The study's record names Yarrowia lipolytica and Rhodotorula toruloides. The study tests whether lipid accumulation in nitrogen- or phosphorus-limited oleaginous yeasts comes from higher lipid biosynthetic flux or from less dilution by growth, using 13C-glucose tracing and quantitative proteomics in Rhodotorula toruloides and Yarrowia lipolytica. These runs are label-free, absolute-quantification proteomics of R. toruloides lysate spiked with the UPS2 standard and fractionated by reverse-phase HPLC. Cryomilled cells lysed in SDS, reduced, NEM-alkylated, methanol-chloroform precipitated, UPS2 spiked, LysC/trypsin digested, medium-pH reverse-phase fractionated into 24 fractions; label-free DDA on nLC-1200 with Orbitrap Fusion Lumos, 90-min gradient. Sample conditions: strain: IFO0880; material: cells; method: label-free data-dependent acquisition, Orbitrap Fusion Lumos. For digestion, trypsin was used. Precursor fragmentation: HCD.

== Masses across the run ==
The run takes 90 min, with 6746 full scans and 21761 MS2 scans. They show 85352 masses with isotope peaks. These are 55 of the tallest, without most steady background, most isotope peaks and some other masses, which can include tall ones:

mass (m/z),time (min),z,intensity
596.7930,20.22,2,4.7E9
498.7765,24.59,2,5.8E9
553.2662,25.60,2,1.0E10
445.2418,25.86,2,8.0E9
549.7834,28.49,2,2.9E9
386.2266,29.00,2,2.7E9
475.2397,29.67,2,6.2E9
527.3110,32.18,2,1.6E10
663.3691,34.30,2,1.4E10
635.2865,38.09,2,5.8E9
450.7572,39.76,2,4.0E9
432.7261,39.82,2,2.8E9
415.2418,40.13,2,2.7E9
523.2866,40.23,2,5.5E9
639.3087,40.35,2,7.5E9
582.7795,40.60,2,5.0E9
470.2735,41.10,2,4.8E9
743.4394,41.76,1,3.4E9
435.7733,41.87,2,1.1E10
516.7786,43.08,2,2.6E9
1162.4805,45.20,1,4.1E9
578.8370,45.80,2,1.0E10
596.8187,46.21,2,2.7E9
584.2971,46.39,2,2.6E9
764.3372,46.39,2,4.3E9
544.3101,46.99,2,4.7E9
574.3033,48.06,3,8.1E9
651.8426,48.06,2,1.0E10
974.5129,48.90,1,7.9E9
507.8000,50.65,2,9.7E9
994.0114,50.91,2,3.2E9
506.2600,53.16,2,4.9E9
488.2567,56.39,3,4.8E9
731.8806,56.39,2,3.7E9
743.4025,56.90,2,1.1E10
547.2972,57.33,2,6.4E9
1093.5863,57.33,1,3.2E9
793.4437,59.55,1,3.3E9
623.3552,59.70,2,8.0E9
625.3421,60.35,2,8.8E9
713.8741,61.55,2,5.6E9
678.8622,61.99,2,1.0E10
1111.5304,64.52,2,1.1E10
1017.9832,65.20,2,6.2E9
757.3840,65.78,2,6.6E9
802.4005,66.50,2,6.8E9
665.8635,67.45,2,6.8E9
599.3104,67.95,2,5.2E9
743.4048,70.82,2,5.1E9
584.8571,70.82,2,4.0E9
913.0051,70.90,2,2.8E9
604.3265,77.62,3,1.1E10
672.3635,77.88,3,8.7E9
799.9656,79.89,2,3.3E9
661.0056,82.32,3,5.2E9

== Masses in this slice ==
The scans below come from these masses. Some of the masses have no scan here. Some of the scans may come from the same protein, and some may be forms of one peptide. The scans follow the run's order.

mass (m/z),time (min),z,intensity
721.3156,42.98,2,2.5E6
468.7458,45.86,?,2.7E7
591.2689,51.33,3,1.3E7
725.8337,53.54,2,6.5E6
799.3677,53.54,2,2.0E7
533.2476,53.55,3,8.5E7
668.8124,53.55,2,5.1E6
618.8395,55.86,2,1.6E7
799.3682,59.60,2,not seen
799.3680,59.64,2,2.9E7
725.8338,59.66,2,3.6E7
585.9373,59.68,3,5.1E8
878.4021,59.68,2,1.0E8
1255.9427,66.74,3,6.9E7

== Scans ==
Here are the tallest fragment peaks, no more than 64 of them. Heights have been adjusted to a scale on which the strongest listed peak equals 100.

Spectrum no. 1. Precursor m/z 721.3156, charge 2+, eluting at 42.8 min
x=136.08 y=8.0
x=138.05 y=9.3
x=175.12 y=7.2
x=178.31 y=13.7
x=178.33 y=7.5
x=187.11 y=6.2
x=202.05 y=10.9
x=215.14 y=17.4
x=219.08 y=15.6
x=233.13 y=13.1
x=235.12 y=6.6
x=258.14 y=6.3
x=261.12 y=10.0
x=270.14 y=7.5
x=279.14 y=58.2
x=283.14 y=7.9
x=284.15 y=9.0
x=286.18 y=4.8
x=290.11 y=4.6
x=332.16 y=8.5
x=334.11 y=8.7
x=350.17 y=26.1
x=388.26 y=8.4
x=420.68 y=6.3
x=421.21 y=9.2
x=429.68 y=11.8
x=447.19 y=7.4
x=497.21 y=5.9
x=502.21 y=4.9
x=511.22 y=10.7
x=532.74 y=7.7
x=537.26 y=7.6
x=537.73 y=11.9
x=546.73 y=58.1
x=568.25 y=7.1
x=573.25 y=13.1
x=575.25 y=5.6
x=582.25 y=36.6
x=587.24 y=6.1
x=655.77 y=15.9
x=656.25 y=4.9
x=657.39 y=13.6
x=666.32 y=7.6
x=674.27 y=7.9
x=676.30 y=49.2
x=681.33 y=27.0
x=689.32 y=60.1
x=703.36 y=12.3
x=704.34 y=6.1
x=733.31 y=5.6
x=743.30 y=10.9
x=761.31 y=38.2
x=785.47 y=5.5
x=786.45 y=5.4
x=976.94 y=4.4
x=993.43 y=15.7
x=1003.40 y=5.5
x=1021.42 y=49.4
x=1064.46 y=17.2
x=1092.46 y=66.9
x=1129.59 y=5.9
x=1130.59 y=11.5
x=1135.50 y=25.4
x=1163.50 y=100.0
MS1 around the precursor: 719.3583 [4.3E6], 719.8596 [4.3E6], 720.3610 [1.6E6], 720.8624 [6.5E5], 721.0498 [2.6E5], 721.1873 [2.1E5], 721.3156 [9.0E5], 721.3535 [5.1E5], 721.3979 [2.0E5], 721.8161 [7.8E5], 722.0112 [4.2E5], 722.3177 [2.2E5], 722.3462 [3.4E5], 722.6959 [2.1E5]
Ions assigned: y2+ 279.14, y3+ 350.17, y4+ 421.21, y6+ 681.33, b5+ 587.24, b6+ 674.27, b7+ 761.31, b8++ 429.68, b9+ 1021.42, b9++ 511.22, b10+ 1092.46, b10++ 546.73, b11+ 1163.50, b11++ 582.25, b12++ 655.77, y2-CH4SO+ 215.14, y3-CH4SO+ 286.18, b7-H2O+ 743.30, b8-H2O++ 420.68, b9-H2O+ 1003.40, b9-H2O++ 502.21, b10-H2O++ 537.73, b11-H2O++ 573.25, a7+ 733.31, a9+ 993.43, a10+ 1064.46, a11+ 1135.50, precursor-CH4SO++ 689.32, internal AM(ox) 219.08, internal PY-CO 233.13, internal PY 261.12, internal AAM(ox) 290.11, internal PYA 332.16, Y immonium 136.08
Shortlist:
1) ADRDESSPYAAM(ox)L (near certain)

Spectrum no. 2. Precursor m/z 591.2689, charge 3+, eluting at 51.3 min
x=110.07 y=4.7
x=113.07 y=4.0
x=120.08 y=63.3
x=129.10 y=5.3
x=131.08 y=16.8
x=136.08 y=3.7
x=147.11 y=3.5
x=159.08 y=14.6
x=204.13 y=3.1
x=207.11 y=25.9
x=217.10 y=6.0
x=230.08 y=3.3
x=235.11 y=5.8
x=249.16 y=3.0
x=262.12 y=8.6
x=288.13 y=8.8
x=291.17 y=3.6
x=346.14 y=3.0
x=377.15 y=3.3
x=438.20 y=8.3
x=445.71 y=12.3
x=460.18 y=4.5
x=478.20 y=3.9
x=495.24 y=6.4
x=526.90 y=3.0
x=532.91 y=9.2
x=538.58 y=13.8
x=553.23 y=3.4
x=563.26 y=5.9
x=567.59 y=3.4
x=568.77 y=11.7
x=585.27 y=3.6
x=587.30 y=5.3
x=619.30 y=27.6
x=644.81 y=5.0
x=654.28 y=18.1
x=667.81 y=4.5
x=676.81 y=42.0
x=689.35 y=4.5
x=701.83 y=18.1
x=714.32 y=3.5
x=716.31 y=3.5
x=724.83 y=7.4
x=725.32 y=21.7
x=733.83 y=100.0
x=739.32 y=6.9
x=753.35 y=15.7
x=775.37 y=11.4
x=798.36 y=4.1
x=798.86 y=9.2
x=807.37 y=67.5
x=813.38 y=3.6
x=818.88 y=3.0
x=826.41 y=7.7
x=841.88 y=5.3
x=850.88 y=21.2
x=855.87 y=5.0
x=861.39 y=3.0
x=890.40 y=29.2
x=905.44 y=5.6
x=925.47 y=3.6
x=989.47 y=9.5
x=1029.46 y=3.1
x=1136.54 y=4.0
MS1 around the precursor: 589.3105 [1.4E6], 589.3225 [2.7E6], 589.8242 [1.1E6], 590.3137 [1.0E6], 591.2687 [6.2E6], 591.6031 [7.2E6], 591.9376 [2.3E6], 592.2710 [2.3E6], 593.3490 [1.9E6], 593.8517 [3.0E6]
Ions assigned: y1+ 147.11, y2+ 204.13, y3+ 291.17, y4+ 438.20, y5+ 553.23, y6+ 654.28, y7+ 753.35, y8+ 890.40, y8++ 445.71, y9+ 989.47, y9++ 495.24, y10+ 1136.54, y10++ 568.77, y11++ 619.30, y12++ 676.81, y13++ 733.83, y14++ 807.37, y14+++ 538.58, y15++ 850.88, y15+++ 567.59, b2+ 159.08, b12++ 667.81, y1-H2O+ 129.10, y7-CH4SO+ 689.35, y8-CH4SO+ 826.41, y9-CH4SO+ 925.47, y11-CH4SO++ 587.30, y12-CH4SO++ 644.81, y13-CH4SO++ 701.83, y13-H2O++ 724.83, y13-NH3++ 725.32, y14-CH4SO++ 775.37, y14-H2O++ 798.36, y14-NH3++ 798.86, y15-CH4SO++ 818.88, y15-H2O++ 841.88, b3-H2O+ 288.13, a2+ 131.08, precursor-H2O+++ 585.27, internal SF-CO 207.11, internal SF-H2O 217.10, internal ND 230.08, internal SF 235.11, internal FN 262.12, internal FND 377.15, internal FNDT 478.20, H immonium 110.07, F immonium 120.08
Shortlist:
1) ASFNDTFVHVTDM(ox)SGK (near certain)

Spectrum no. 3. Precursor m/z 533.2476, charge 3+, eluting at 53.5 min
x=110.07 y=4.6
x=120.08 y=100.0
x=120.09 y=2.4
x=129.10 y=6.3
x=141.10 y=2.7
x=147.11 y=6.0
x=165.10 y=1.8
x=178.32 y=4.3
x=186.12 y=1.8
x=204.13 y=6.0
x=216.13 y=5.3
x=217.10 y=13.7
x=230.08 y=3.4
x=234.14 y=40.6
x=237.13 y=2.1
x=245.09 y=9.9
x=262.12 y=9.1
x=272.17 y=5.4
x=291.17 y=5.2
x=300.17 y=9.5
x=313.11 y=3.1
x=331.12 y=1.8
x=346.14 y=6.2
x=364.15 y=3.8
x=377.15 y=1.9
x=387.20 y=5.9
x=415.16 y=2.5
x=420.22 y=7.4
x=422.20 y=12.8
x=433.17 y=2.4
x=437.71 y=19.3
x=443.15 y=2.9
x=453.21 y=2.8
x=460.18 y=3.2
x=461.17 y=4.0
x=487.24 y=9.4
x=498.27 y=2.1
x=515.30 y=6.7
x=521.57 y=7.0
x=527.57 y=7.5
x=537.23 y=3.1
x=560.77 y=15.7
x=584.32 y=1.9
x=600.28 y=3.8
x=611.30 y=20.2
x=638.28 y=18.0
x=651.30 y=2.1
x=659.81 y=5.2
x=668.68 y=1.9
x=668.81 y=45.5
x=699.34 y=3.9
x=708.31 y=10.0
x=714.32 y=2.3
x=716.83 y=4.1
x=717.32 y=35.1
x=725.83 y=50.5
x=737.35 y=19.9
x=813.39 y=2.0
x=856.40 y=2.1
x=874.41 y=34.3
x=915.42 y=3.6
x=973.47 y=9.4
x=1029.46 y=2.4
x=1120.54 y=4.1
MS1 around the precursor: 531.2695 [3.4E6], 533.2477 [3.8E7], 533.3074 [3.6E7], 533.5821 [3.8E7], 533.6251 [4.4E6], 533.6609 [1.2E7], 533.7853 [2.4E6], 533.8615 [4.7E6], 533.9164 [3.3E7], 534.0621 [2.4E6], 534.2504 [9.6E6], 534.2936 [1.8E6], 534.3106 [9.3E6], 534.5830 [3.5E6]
Relative to scan 2, the neutral mass is about 174.06 Da lighter. Recurring here: that scan's y1+, y2+ and y3+.
Ions assigned: y1+ 147.11, y2+ 204.13, y3+ 291.17, y4+ 422.20, y5+ 537.23, y6+ 638.28, y7+ 737.35, y8+ 874.41, y8++ 437.71, y9+ 973.47, y9++ 487.24, y10+ 1120.54, y10++ 560.77, y11++ 611.30, y12++ 668.81, y13++ 725.83, b2+ 262.12, b3+ 377.15, y1-H2O+ 129.10, y2-H2O+ 186.12, y8-H2O+ 856.40, y12-H2O++ 659.81, y13-H2O++ 716.83, b2-NH3+ 245.09, b4-H2O+ 460.18, b4-NH3+ 461.17, precursor-NH3+++ 527.57, internal ND 230.08, internal VH 237.13, internal NDT-H2O 313.11, internal NDT 331.12, internal DTF-H2O 346.14, internal DTF 364.15, internal HVTD 453.21, H immonium 110.07, F immonium 120.08
Shortlist:
1) FNDTFVHVTDMSGK (near certain)

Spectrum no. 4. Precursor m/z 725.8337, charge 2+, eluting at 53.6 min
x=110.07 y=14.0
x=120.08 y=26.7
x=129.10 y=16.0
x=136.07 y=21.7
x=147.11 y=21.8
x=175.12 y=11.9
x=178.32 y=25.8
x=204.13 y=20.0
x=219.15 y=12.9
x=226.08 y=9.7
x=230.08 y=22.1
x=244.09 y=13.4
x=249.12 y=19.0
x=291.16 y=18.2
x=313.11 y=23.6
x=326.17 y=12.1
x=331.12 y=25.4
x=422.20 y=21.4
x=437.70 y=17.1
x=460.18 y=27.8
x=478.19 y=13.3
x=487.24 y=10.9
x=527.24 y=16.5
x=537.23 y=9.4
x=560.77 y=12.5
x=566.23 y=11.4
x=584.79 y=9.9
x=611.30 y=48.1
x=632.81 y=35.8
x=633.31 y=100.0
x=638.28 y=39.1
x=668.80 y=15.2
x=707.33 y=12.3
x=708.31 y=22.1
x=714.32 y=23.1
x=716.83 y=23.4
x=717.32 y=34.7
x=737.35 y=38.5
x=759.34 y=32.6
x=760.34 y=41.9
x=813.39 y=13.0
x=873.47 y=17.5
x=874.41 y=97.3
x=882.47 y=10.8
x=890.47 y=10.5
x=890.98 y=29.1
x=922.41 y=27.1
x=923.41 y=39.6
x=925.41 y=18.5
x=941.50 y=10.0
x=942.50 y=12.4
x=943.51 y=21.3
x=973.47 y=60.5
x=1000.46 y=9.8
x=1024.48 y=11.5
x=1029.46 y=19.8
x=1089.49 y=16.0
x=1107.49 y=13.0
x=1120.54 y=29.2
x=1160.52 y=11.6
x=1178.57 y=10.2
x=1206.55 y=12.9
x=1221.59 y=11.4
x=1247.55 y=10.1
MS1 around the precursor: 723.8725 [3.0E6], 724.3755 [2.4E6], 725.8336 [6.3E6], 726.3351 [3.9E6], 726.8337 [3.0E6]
Compared with scan 3, this peptide measures about 147.07 Da lighter. The two peak together, so the shorter may have broken off the longer in the ion source. Recurring here: scan 3's y8+, y8++, y9+, y9++, y10+, y10++, y11++ and y12++. Shifted by that mass: scan 3's b3+ to 230.08 (b2+ here).
Ions assigned: y1+ 147.11, y2+ 204.13, y3+ 291.16, y4+ 422.20, y5+ 537.23, y6+ 638.28, y7+ 737.35, y8+ 874.41, y8++ 437.70, y9+ 973.47, y9++ 487.24, y10+ 1120.54, y10++ 560.77, y11+ 1221.59, y11++ 611.30, y12++ 668.80, b2+ 230.08, b3+ 331.12, b4+ 478.19, b6+ 714.32, b7+ 813.39, b9+ 1029.46, b10+ 1160.52, b11+ 1247.55, y1-H2O+ 129.10, b3-H2O+ 313.11, b4-H2O+ 460.18, precursor-H2O++ 716.83, precursor-NH3++ 717.32, internal TF 249.12, H immonium 110.07, F immonium 120.08
Shortlist:
1) NDTFVHVTDMSGK (near certain)

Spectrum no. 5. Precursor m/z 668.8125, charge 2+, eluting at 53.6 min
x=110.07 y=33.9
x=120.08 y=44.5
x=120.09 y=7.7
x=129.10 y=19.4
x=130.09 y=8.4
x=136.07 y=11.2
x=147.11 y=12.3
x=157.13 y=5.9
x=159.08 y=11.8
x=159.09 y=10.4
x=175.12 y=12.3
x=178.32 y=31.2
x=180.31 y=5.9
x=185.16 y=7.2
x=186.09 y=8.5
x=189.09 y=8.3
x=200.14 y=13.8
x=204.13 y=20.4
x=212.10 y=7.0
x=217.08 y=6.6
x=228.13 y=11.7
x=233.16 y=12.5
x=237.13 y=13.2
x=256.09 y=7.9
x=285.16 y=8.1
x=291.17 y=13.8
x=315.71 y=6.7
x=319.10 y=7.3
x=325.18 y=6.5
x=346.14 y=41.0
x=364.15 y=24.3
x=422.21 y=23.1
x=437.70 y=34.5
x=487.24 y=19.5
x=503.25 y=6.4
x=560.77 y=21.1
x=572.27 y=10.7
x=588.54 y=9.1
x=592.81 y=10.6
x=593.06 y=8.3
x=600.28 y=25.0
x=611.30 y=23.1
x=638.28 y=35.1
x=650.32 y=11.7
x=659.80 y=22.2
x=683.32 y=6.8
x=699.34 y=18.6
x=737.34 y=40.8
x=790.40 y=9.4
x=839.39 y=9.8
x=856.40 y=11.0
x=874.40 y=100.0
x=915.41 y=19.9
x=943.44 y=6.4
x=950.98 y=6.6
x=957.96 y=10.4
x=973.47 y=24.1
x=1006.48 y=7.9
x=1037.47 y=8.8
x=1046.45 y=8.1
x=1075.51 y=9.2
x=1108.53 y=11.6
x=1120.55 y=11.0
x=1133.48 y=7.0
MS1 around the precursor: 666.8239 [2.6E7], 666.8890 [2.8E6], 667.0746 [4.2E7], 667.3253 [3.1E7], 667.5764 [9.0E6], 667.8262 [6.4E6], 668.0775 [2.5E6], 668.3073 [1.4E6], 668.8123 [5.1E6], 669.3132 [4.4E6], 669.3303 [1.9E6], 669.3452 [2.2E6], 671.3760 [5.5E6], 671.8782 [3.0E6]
Relative to scan 4, this peptide measures about 114.04 Da lighter. The two peak together, so the shorter may have broken off the longer in the ion source. The peaks in common include scan 4's y7+, y8+, y8++, y9+, y9++, y10+, y10++ and y11++. Shifted by that mass: scan 4's b3+ to 217.08 (b2+ here), b4+ to 364.15 (b3+ here), b6+ to 600.28 (b5+ here), b7+ to 699.34 (b6+ here), b9+ to 915.41 (b8+ here).
Ions assigned: y1+ 147.11, y2+ 204.13, y3+ 291.17, y4+ 422.21, y6+ 638.28, y7+ 737.34, y8+ 874.40, y8++ 437.70, y9+ 973.47, y9++ 487.24, y10+ 1120.55, y10++ 560.77, y11++ 611.30, b2+ 217.08, b3+ 364.15, b5+ 600.28, b6+ 699.34, b8+ 915.41, b9+ 1046.45, b10+ 1133.48, y1-H2O+ 129.10, y1-NH3+ 130.09, y8-H2O+ 856.40, b3-H2O+ 346.14, a2+ 189.09, precursor-H2O++ 659.80, internal VH 237.13, H immonium 110.07, F immonium 120.08
Shortlist:
1) DTFVHVTDMSGK (near certain)

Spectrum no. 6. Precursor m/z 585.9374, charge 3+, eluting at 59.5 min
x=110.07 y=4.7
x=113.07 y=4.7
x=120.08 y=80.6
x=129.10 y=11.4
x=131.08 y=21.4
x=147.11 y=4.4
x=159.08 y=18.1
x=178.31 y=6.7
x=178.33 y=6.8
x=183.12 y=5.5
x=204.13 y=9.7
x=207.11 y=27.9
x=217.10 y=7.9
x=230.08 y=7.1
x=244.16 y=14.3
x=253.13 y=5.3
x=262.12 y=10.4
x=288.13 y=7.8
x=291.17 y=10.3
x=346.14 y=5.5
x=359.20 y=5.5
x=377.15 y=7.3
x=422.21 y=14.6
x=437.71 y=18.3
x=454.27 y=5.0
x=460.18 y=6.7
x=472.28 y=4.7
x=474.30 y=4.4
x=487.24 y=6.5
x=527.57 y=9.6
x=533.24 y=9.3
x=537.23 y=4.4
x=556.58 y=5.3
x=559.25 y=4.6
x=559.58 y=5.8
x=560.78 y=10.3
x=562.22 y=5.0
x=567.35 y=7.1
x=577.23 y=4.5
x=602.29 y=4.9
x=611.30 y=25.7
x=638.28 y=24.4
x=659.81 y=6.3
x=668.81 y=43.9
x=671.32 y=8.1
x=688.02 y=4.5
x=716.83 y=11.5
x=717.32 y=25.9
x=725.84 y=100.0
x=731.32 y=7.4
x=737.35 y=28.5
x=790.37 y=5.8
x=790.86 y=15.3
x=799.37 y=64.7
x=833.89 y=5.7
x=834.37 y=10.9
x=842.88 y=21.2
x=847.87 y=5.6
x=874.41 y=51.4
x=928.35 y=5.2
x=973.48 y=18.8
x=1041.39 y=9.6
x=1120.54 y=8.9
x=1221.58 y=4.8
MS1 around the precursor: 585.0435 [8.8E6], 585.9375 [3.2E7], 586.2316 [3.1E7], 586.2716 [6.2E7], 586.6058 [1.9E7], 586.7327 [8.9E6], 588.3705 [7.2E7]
Compared with scan 2, this peptide measures about 15.99 Da lighter. Shared peaks include scan 2's b2+, y1+, y2+ and y3+. Shifted by that mass: that scan's y4+ to 422.21, y5+ to 537.23, y6+ to 638.28, y7+ to 737.35, y8+ to 874.41.
Ions assigned: y1+ 147.11, y2+ 204.13, y3+ 291.17, y4+ 422.21, y5+ 537.23, y6+ 638.28, y7+ 737.35, y8+ 874.41, y8++ 437.71, y9+ 973.48, y9++ 487.24, y10+ 1120.54, y10++ 560.78, y11+ 1221.58, y11++ 611.30, y12++ 668.81, y13++ 725.84, y14++ 799.37, y14+++ 533.24, y15++ 842.88, b2+ 159.08, y1-H2O+ 129.10, y11-H2O++ 602.29, y12-H2O++ 659.81, y13-H2O++ 716.83, y13-NH3++ 717.32, y14-H2O++ 790.37, y14-NH3++ 790.86, y15-H2O++ 833.89, y15-NH3++ 834.37, b3-H2O+ 288.13, a2+ 131.08, internal ND 230.08, internal FN 262.12, internal FND 377.15, H immonium 110.07, F immonium 120.08
Shortlist:
1) ASFNDTFVHVTDMSGK (near certain)

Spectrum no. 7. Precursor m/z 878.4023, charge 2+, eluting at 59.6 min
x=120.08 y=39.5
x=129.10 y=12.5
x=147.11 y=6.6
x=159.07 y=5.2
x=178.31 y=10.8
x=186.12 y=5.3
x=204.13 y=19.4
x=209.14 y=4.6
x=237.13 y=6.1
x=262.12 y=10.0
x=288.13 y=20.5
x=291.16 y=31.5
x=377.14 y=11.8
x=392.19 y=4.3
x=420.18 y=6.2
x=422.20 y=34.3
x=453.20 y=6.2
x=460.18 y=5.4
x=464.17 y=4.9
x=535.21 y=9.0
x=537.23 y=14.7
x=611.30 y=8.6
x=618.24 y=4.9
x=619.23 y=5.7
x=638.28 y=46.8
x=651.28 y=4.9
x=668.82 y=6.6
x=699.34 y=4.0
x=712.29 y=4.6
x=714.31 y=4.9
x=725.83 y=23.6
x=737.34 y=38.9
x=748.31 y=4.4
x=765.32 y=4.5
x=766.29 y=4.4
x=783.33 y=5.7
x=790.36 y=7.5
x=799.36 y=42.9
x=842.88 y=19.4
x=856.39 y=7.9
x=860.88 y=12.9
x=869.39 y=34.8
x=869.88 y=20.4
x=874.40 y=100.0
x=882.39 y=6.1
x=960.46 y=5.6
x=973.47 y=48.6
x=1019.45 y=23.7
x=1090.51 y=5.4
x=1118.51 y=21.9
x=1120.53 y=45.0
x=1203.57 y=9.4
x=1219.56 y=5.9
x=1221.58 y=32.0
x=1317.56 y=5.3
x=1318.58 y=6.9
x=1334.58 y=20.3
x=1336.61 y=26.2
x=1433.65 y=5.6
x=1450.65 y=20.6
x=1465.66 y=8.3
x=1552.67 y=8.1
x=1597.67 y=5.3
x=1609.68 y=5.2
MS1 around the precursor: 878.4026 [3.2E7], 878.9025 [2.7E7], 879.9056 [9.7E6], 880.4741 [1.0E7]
The same neutral mass as scan 6, in a different charge state and at about the same time. Recurring here: that scan's y8+, y9+, y10+, y11+, y11++, y13++, y14++ and y15++.
Ions assigned: y1+ 147.11, y2+ 204.13, y3+ 291.16, y4+ 422.20, y5+ 537.23, y6+ 638.28, y7+ 737.34, y8+ 874.40, y9+ 973.47, y10+ 1120.53, y11+ 1221.58, y11++ 611.30, y12+ 1336.61, y13+ 1450.65, y13++ 725.83, y14++ 799.36, y15++ 842.88, b2+ 159.07, b4+ 420.18, b5+ 535.21, b7+ 783.33, b8+ 882.39, b9+ 1019.45, b10+ 1118.51, b11+ 1219.56, b12+ 1334.58, b14+ 1552.67, b15+ 1609.68, y1-H2O+ 129.10, y2-H2O+ 186.12, y8-H2O+ 856.39, y11-H2O+ 1203.57, y14-H2O++ 790.36, b3-H2O+ 288.13, b6-H2O+ 618.24, b6-NH3+ 619.23, b7-H2O+ 765.32, b7-NH3+ 766.29, b12-NH3+ 1317.56, a4+ 392.19, precursor-H2O++ 869.39, precursor-NH3++ 869.88, internal VH-CO 209.14, internal VH 237.13, internal FN 262.12, internal FND 377.14, internal HVTD 453.20, internal SFND 464.17, F immonium 120.08
Shortlist:
1) ASFNDTFVHVTDMSGK (near certain)

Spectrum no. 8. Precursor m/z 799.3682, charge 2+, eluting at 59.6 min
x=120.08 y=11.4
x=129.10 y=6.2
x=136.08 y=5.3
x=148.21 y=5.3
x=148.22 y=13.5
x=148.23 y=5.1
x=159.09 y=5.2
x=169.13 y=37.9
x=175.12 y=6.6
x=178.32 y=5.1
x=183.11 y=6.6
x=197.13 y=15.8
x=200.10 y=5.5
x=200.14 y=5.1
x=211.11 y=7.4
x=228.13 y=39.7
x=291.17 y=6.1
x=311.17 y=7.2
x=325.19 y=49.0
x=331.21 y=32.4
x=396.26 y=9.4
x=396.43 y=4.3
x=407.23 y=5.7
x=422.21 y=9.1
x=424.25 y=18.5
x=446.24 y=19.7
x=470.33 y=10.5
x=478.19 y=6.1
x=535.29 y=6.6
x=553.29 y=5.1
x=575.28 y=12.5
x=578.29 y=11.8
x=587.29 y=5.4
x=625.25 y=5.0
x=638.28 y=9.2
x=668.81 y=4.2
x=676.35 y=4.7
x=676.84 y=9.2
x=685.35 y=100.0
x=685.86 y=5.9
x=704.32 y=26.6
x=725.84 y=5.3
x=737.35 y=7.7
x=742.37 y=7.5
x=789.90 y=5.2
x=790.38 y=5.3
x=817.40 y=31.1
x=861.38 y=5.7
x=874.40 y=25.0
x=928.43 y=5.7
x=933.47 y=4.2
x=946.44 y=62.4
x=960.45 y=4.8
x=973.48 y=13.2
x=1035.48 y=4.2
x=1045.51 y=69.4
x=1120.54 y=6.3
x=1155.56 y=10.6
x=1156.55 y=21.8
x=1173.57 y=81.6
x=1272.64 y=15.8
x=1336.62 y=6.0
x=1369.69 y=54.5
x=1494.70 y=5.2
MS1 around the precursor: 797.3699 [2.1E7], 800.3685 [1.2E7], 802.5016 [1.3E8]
The same neutral mass as scan 3, at another charge, but 6 min later. Recurring here: scan 3's y4+, y6+, y7+, y8+, y9+, y10+, y12++ and y13++.
Ions assigned: y3+ 291.17, y4+ 422.21, y6+ 638.28, y7+ 737.35, y8+ 874.40, y9+ 973.48, y10+ 1120.54, y12+ 1336.62, y12++ 668.81, y13++ 725.84, b4+ 478.19, b5+ 625.25, b7+ 861.38, b8+ 960.45, y1-H2O+ 129.10, precursor-H2O++ 790.38, F immonium 120.08
Shortlist:
1) FNDTFVHVTDMSGK (very likely)

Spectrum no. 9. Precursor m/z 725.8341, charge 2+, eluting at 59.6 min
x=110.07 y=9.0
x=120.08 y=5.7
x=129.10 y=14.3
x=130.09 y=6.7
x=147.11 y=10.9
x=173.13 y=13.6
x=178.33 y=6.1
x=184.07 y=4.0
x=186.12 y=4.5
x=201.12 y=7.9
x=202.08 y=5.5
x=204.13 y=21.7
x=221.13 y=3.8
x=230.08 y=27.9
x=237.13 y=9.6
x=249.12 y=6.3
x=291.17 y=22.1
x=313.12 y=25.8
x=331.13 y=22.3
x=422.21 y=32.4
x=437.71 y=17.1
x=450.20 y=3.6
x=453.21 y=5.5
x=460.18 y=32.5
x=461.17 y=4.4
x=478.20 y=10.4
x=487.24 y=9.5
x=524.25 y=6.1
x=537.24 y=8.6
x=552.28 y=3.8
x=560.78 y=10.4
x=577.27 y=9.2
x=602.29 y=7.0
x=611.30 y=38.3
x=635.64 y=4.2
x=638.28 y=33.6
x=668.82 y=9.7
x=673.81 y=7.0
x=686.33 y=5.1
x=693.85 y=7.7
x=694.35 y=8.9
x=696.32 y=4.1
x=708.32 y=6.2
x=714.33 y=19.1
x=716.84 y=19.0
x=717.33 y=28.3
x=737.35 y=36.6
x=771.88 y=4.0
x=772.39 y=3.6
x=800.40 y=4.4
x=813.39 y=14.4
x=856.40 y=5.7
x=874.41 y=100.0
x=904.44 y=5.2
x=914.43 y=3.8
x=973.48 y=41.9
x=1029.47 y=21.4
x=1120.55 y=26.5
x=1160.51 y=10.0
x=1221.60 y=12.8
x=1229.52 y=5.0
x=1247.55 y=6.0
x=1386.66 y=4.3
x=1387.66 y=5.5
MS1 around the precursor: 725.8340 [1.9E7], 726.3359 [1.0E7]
The same precursor as scan 4, but 6 min later. The peaks in common include scan 4's y8++, y9+, y9++, y10+, y10++, y11+, y11++ and y12++.
Ions assigned: y1+ 147.11, y2+ 204.13, y3+ 291.17, y4+ 422.21, y5+ 537.24, y6+ 638.28, y7+ 737.35, y8+ 874.41, y8++ 437.71, y9+ 973.48, y9++ 487.24, y10+ 1120.55, y10++ 560.78, y11+ 1221.60, y11++ 611.30, y12++ 668.82, b2+ 230.08, b3+ 331.13, b4+ 478.20, b5+ 577.27, b6+ 714.33, b7+ 813.39, b8+ 914.43, b9+ 1029.47, b10+ 1160.51, b11+ 1247.55, y1-H2O+ 129.10, y1-NH3+ 130.09, y2-H2O+ 186.12, y8-H2O+ 856.40, y11-H2O++ 602.29, b3-H2O+ 313.12, b4-H2O+ 460.18, b4-NH3+ 461.17, b11-H2O+ 1229.52, a2+ 202.08, a4+ 450.20, a6+ 686.33, precursor-H2O++ 716.84, precursor-NH3++ 717.33, internal VT-CO 173.13, internal VT 201.12, internal TF-CO 221.13, internal VH 237.13, internal TF 249.12, internal HVTD 453.21, H immonium 110.07, F immonium 120.08
Shortlist:
1) NDTFVHVTDMSGK (near certain)

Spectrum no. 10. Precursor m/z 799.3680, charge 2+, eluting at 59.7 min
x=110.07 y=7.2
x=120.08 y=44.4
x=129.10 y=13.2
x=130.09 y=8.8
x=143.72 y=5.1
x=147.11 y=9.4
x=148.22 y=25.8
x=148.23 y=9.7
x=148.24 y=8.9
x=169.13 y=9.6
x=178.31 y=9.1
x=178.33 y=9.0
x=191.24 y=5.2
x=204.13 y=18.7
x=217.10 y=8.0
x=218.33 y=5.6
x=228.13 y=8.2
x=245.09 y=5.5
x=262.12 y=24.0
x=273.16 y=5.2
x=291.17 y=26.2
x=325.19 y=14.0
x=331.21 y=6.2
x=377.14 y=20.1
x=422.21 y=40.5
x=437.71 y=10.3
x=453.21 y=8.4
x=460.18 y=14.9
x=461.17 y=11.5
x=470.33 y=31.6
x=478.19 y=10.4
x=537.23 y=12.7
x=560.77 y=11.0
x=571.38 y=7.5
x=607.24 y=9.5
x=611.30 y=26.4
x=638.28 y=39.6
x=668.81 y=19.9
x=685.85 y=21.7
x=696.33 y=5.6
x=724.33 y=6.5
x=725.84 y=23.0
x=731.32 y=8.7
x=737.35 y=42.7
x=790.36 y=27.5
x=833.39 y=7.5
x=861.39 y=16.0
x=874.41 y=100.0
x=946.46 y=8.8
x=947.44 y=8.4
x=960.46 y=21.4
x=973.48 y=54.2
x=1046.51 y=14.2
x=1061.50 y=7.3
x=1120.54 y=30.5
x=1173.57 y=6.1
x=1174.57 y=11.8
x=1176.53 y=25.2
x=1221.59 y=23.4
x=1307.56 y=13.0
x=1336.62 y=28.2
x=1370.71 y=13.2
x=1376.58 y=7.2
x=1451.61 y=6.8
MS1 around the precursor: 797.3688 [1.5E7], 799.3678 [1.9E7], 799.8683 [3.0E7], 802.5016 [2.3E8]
Same precursor as scan 8 and at about the same time. Shared peaks include that scan's y6+, y7+, y8+, y9+, y10+, y12+, y12++ and y13++.
Ions assigned: y1+ 147.11, y2+ 204.13, y3+ 291.17, y4+ 422.21, y5+ 537.23, y6+ 638.28, y7+ 737.35, y8+ 874.41, y8++ 437.71, y9+ 973.48, y10+ 1120.54, y10++ 560.77, y11+ 1221.59, y11++ 611.30, y12+ 1336.62, y12++ 668.81, y13++ 725.84, b2+ 262.12, b3+ 377.14, b4+ 478.19, b6+ 724.33, b7+ 861.39, b8+ 960.46, b9+ 1061.50, b10+ 1176.53, b11+ 1307.56, y1-H2O+ 129.10, y1-NH3+ 130.09, y3-H2O+ 273.16, b2-NH3+ 245.09, b4-H2O+ 460.18, b4-NH3+ 461.17, b12-H2O+ 1376.58, a6+ 696.33, a7+ 833.39, precursor-H2O++ 790.36, internal HVTD 453.21, H immonium 110.07, F immonium 120.08
Shortlist:
1) FNDTFVHVTDMSGK (near certain)

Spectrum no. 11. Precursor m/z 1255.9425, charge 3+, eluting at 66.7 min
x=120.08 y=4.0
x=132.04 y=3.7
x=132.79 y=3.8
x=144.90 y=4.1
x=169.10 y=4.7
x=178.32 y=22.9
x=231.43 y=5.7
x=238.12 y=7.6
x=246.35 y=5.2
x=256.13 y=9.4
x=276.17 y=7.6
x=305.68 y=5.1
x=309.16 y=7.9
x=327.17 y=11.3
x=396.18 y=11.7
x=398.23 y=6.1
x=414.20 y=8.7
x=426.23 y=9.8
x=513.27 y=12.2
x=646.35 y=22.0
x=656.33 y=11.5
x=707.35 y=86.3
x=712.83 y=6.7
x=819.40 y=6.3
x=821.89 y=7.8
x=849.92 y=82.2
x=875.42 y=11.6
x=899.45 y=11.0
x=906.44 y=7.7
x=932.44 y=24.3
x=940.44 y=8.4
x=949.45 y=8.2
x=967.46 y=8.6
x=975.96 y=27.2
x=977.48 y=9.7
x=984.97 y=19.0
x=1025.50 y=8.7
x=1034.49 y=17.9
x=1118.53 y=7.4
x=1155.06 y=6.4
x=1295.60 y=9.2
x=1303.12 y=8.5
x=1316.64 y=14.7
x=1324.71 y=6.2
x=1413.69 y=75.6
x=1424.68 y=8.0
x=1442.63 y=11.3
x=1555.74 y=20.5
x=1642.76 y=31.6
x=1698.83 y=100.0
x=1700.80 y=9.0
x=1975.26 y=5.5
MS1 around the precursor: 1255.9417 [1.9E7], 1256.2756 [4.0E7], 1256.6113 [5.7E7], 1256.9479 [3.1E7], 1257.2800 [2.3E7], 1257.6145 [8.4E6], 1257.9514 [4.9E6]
Ions assigned: y2+ 276.17, y6+ 646.35, y9+ 875.42, y10+ 932.44, y12+ 1118.53, y14+ 1316.64, y15+ 1413.69, y15++ 707.35, y18+ 1698.83, y18++ 849.92, y19++ 899.45, b6+ 656.33, b7+ 819.40, b8+ 906.44, b9+ 977.48, b13+ 1295.60, b14+ 1442.63, b15+ 1555.74, b16+ 1642.76, b16++ 821.89, b19++ 949.45, b20++ 984.97, b21++ 1034.49, b14-H2O++ 712.83, b19-H2O++ 940.44, b20-H2O++ 975.96, b21-H2O++ 1025.50, internal PA 169.10, internal SPA-H2O 238.12, internal SPA 256.13, internal PASA 327.17, internal PASAV 426.23, F immonium 120.08
Shortlist:
1) SRPESVYSASGSSFISPASAVPSTPPTSVGGGDGLAETR (very likely)

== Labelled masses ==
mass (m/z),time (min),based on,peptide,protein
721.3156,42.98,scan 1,ADRDESSPYAAM(ox)L,Ribosomal protein S11-domain containing protein (A0A2T0AJK2)
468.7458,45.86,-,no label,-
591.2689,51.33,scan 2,ASFNDTFVHVTDM(ox)SGK,Ribosomal protein S11-domain containing protein (A0A2T0AJK2)
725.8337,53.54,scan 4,NDTFVHVTDMSGK,Ribosomal protein S11-domain containing protein (A0A2T0AJK2)
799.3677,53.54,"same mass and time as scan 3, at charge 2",FNDTFVHVTDMSGK,Ribosomal protein S11-domain containing protein (A0A2T0AJK2)
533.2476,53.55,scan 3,FNDTFVHVTDMSGK,Ribosomal protein S11-domain containing protein (A0A2T0AJK2)
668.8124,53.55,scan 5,DTFVHVTDMSGK,Ribosomal protein S11-domain containing protein (A0A2T0AJK2)
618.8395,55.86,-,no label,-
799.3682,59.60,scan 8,FNDTFVHVTDMSGK,Ribosomal protein S11-domain containing protein (A0A2T0AJK2)
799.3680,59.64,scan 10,FNDTFVHVTDMSGK,Ribosomal protein S11-domain containing protein (A0A2T0AJK2)
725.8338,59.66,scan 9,NDTFVHVTDMSGK,Ribosomal protein S11-domain containing protein (A0A2T0AJK2)
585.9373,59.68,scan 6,ASFNDTFVHVTDMSGK,Ribosomal protein S11-domain containing protein (A0A2T0AJK2)
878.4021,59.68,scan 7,ASFNDTFVHVTDMSGK,Ribosomal protein S11-domain containing protein (A0A2T0AJK2)
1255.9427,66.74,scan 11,SRPESVYSASGSSFISPASAVPSTPPTSVGGGDGLAETR,Uncharacterized protein (A0A0K3CDS1)

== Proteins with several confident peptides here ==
- Scans 1, 2, 3, 4, 5, 6, 7, 8, 9 and 10: 5 peptides of Ribosomal protein S11-domain containing protein (AAT19DRAFT_9265, A0A2T0AJK2). These scans cover residues 68-83 and 97-109 of its 184 residues.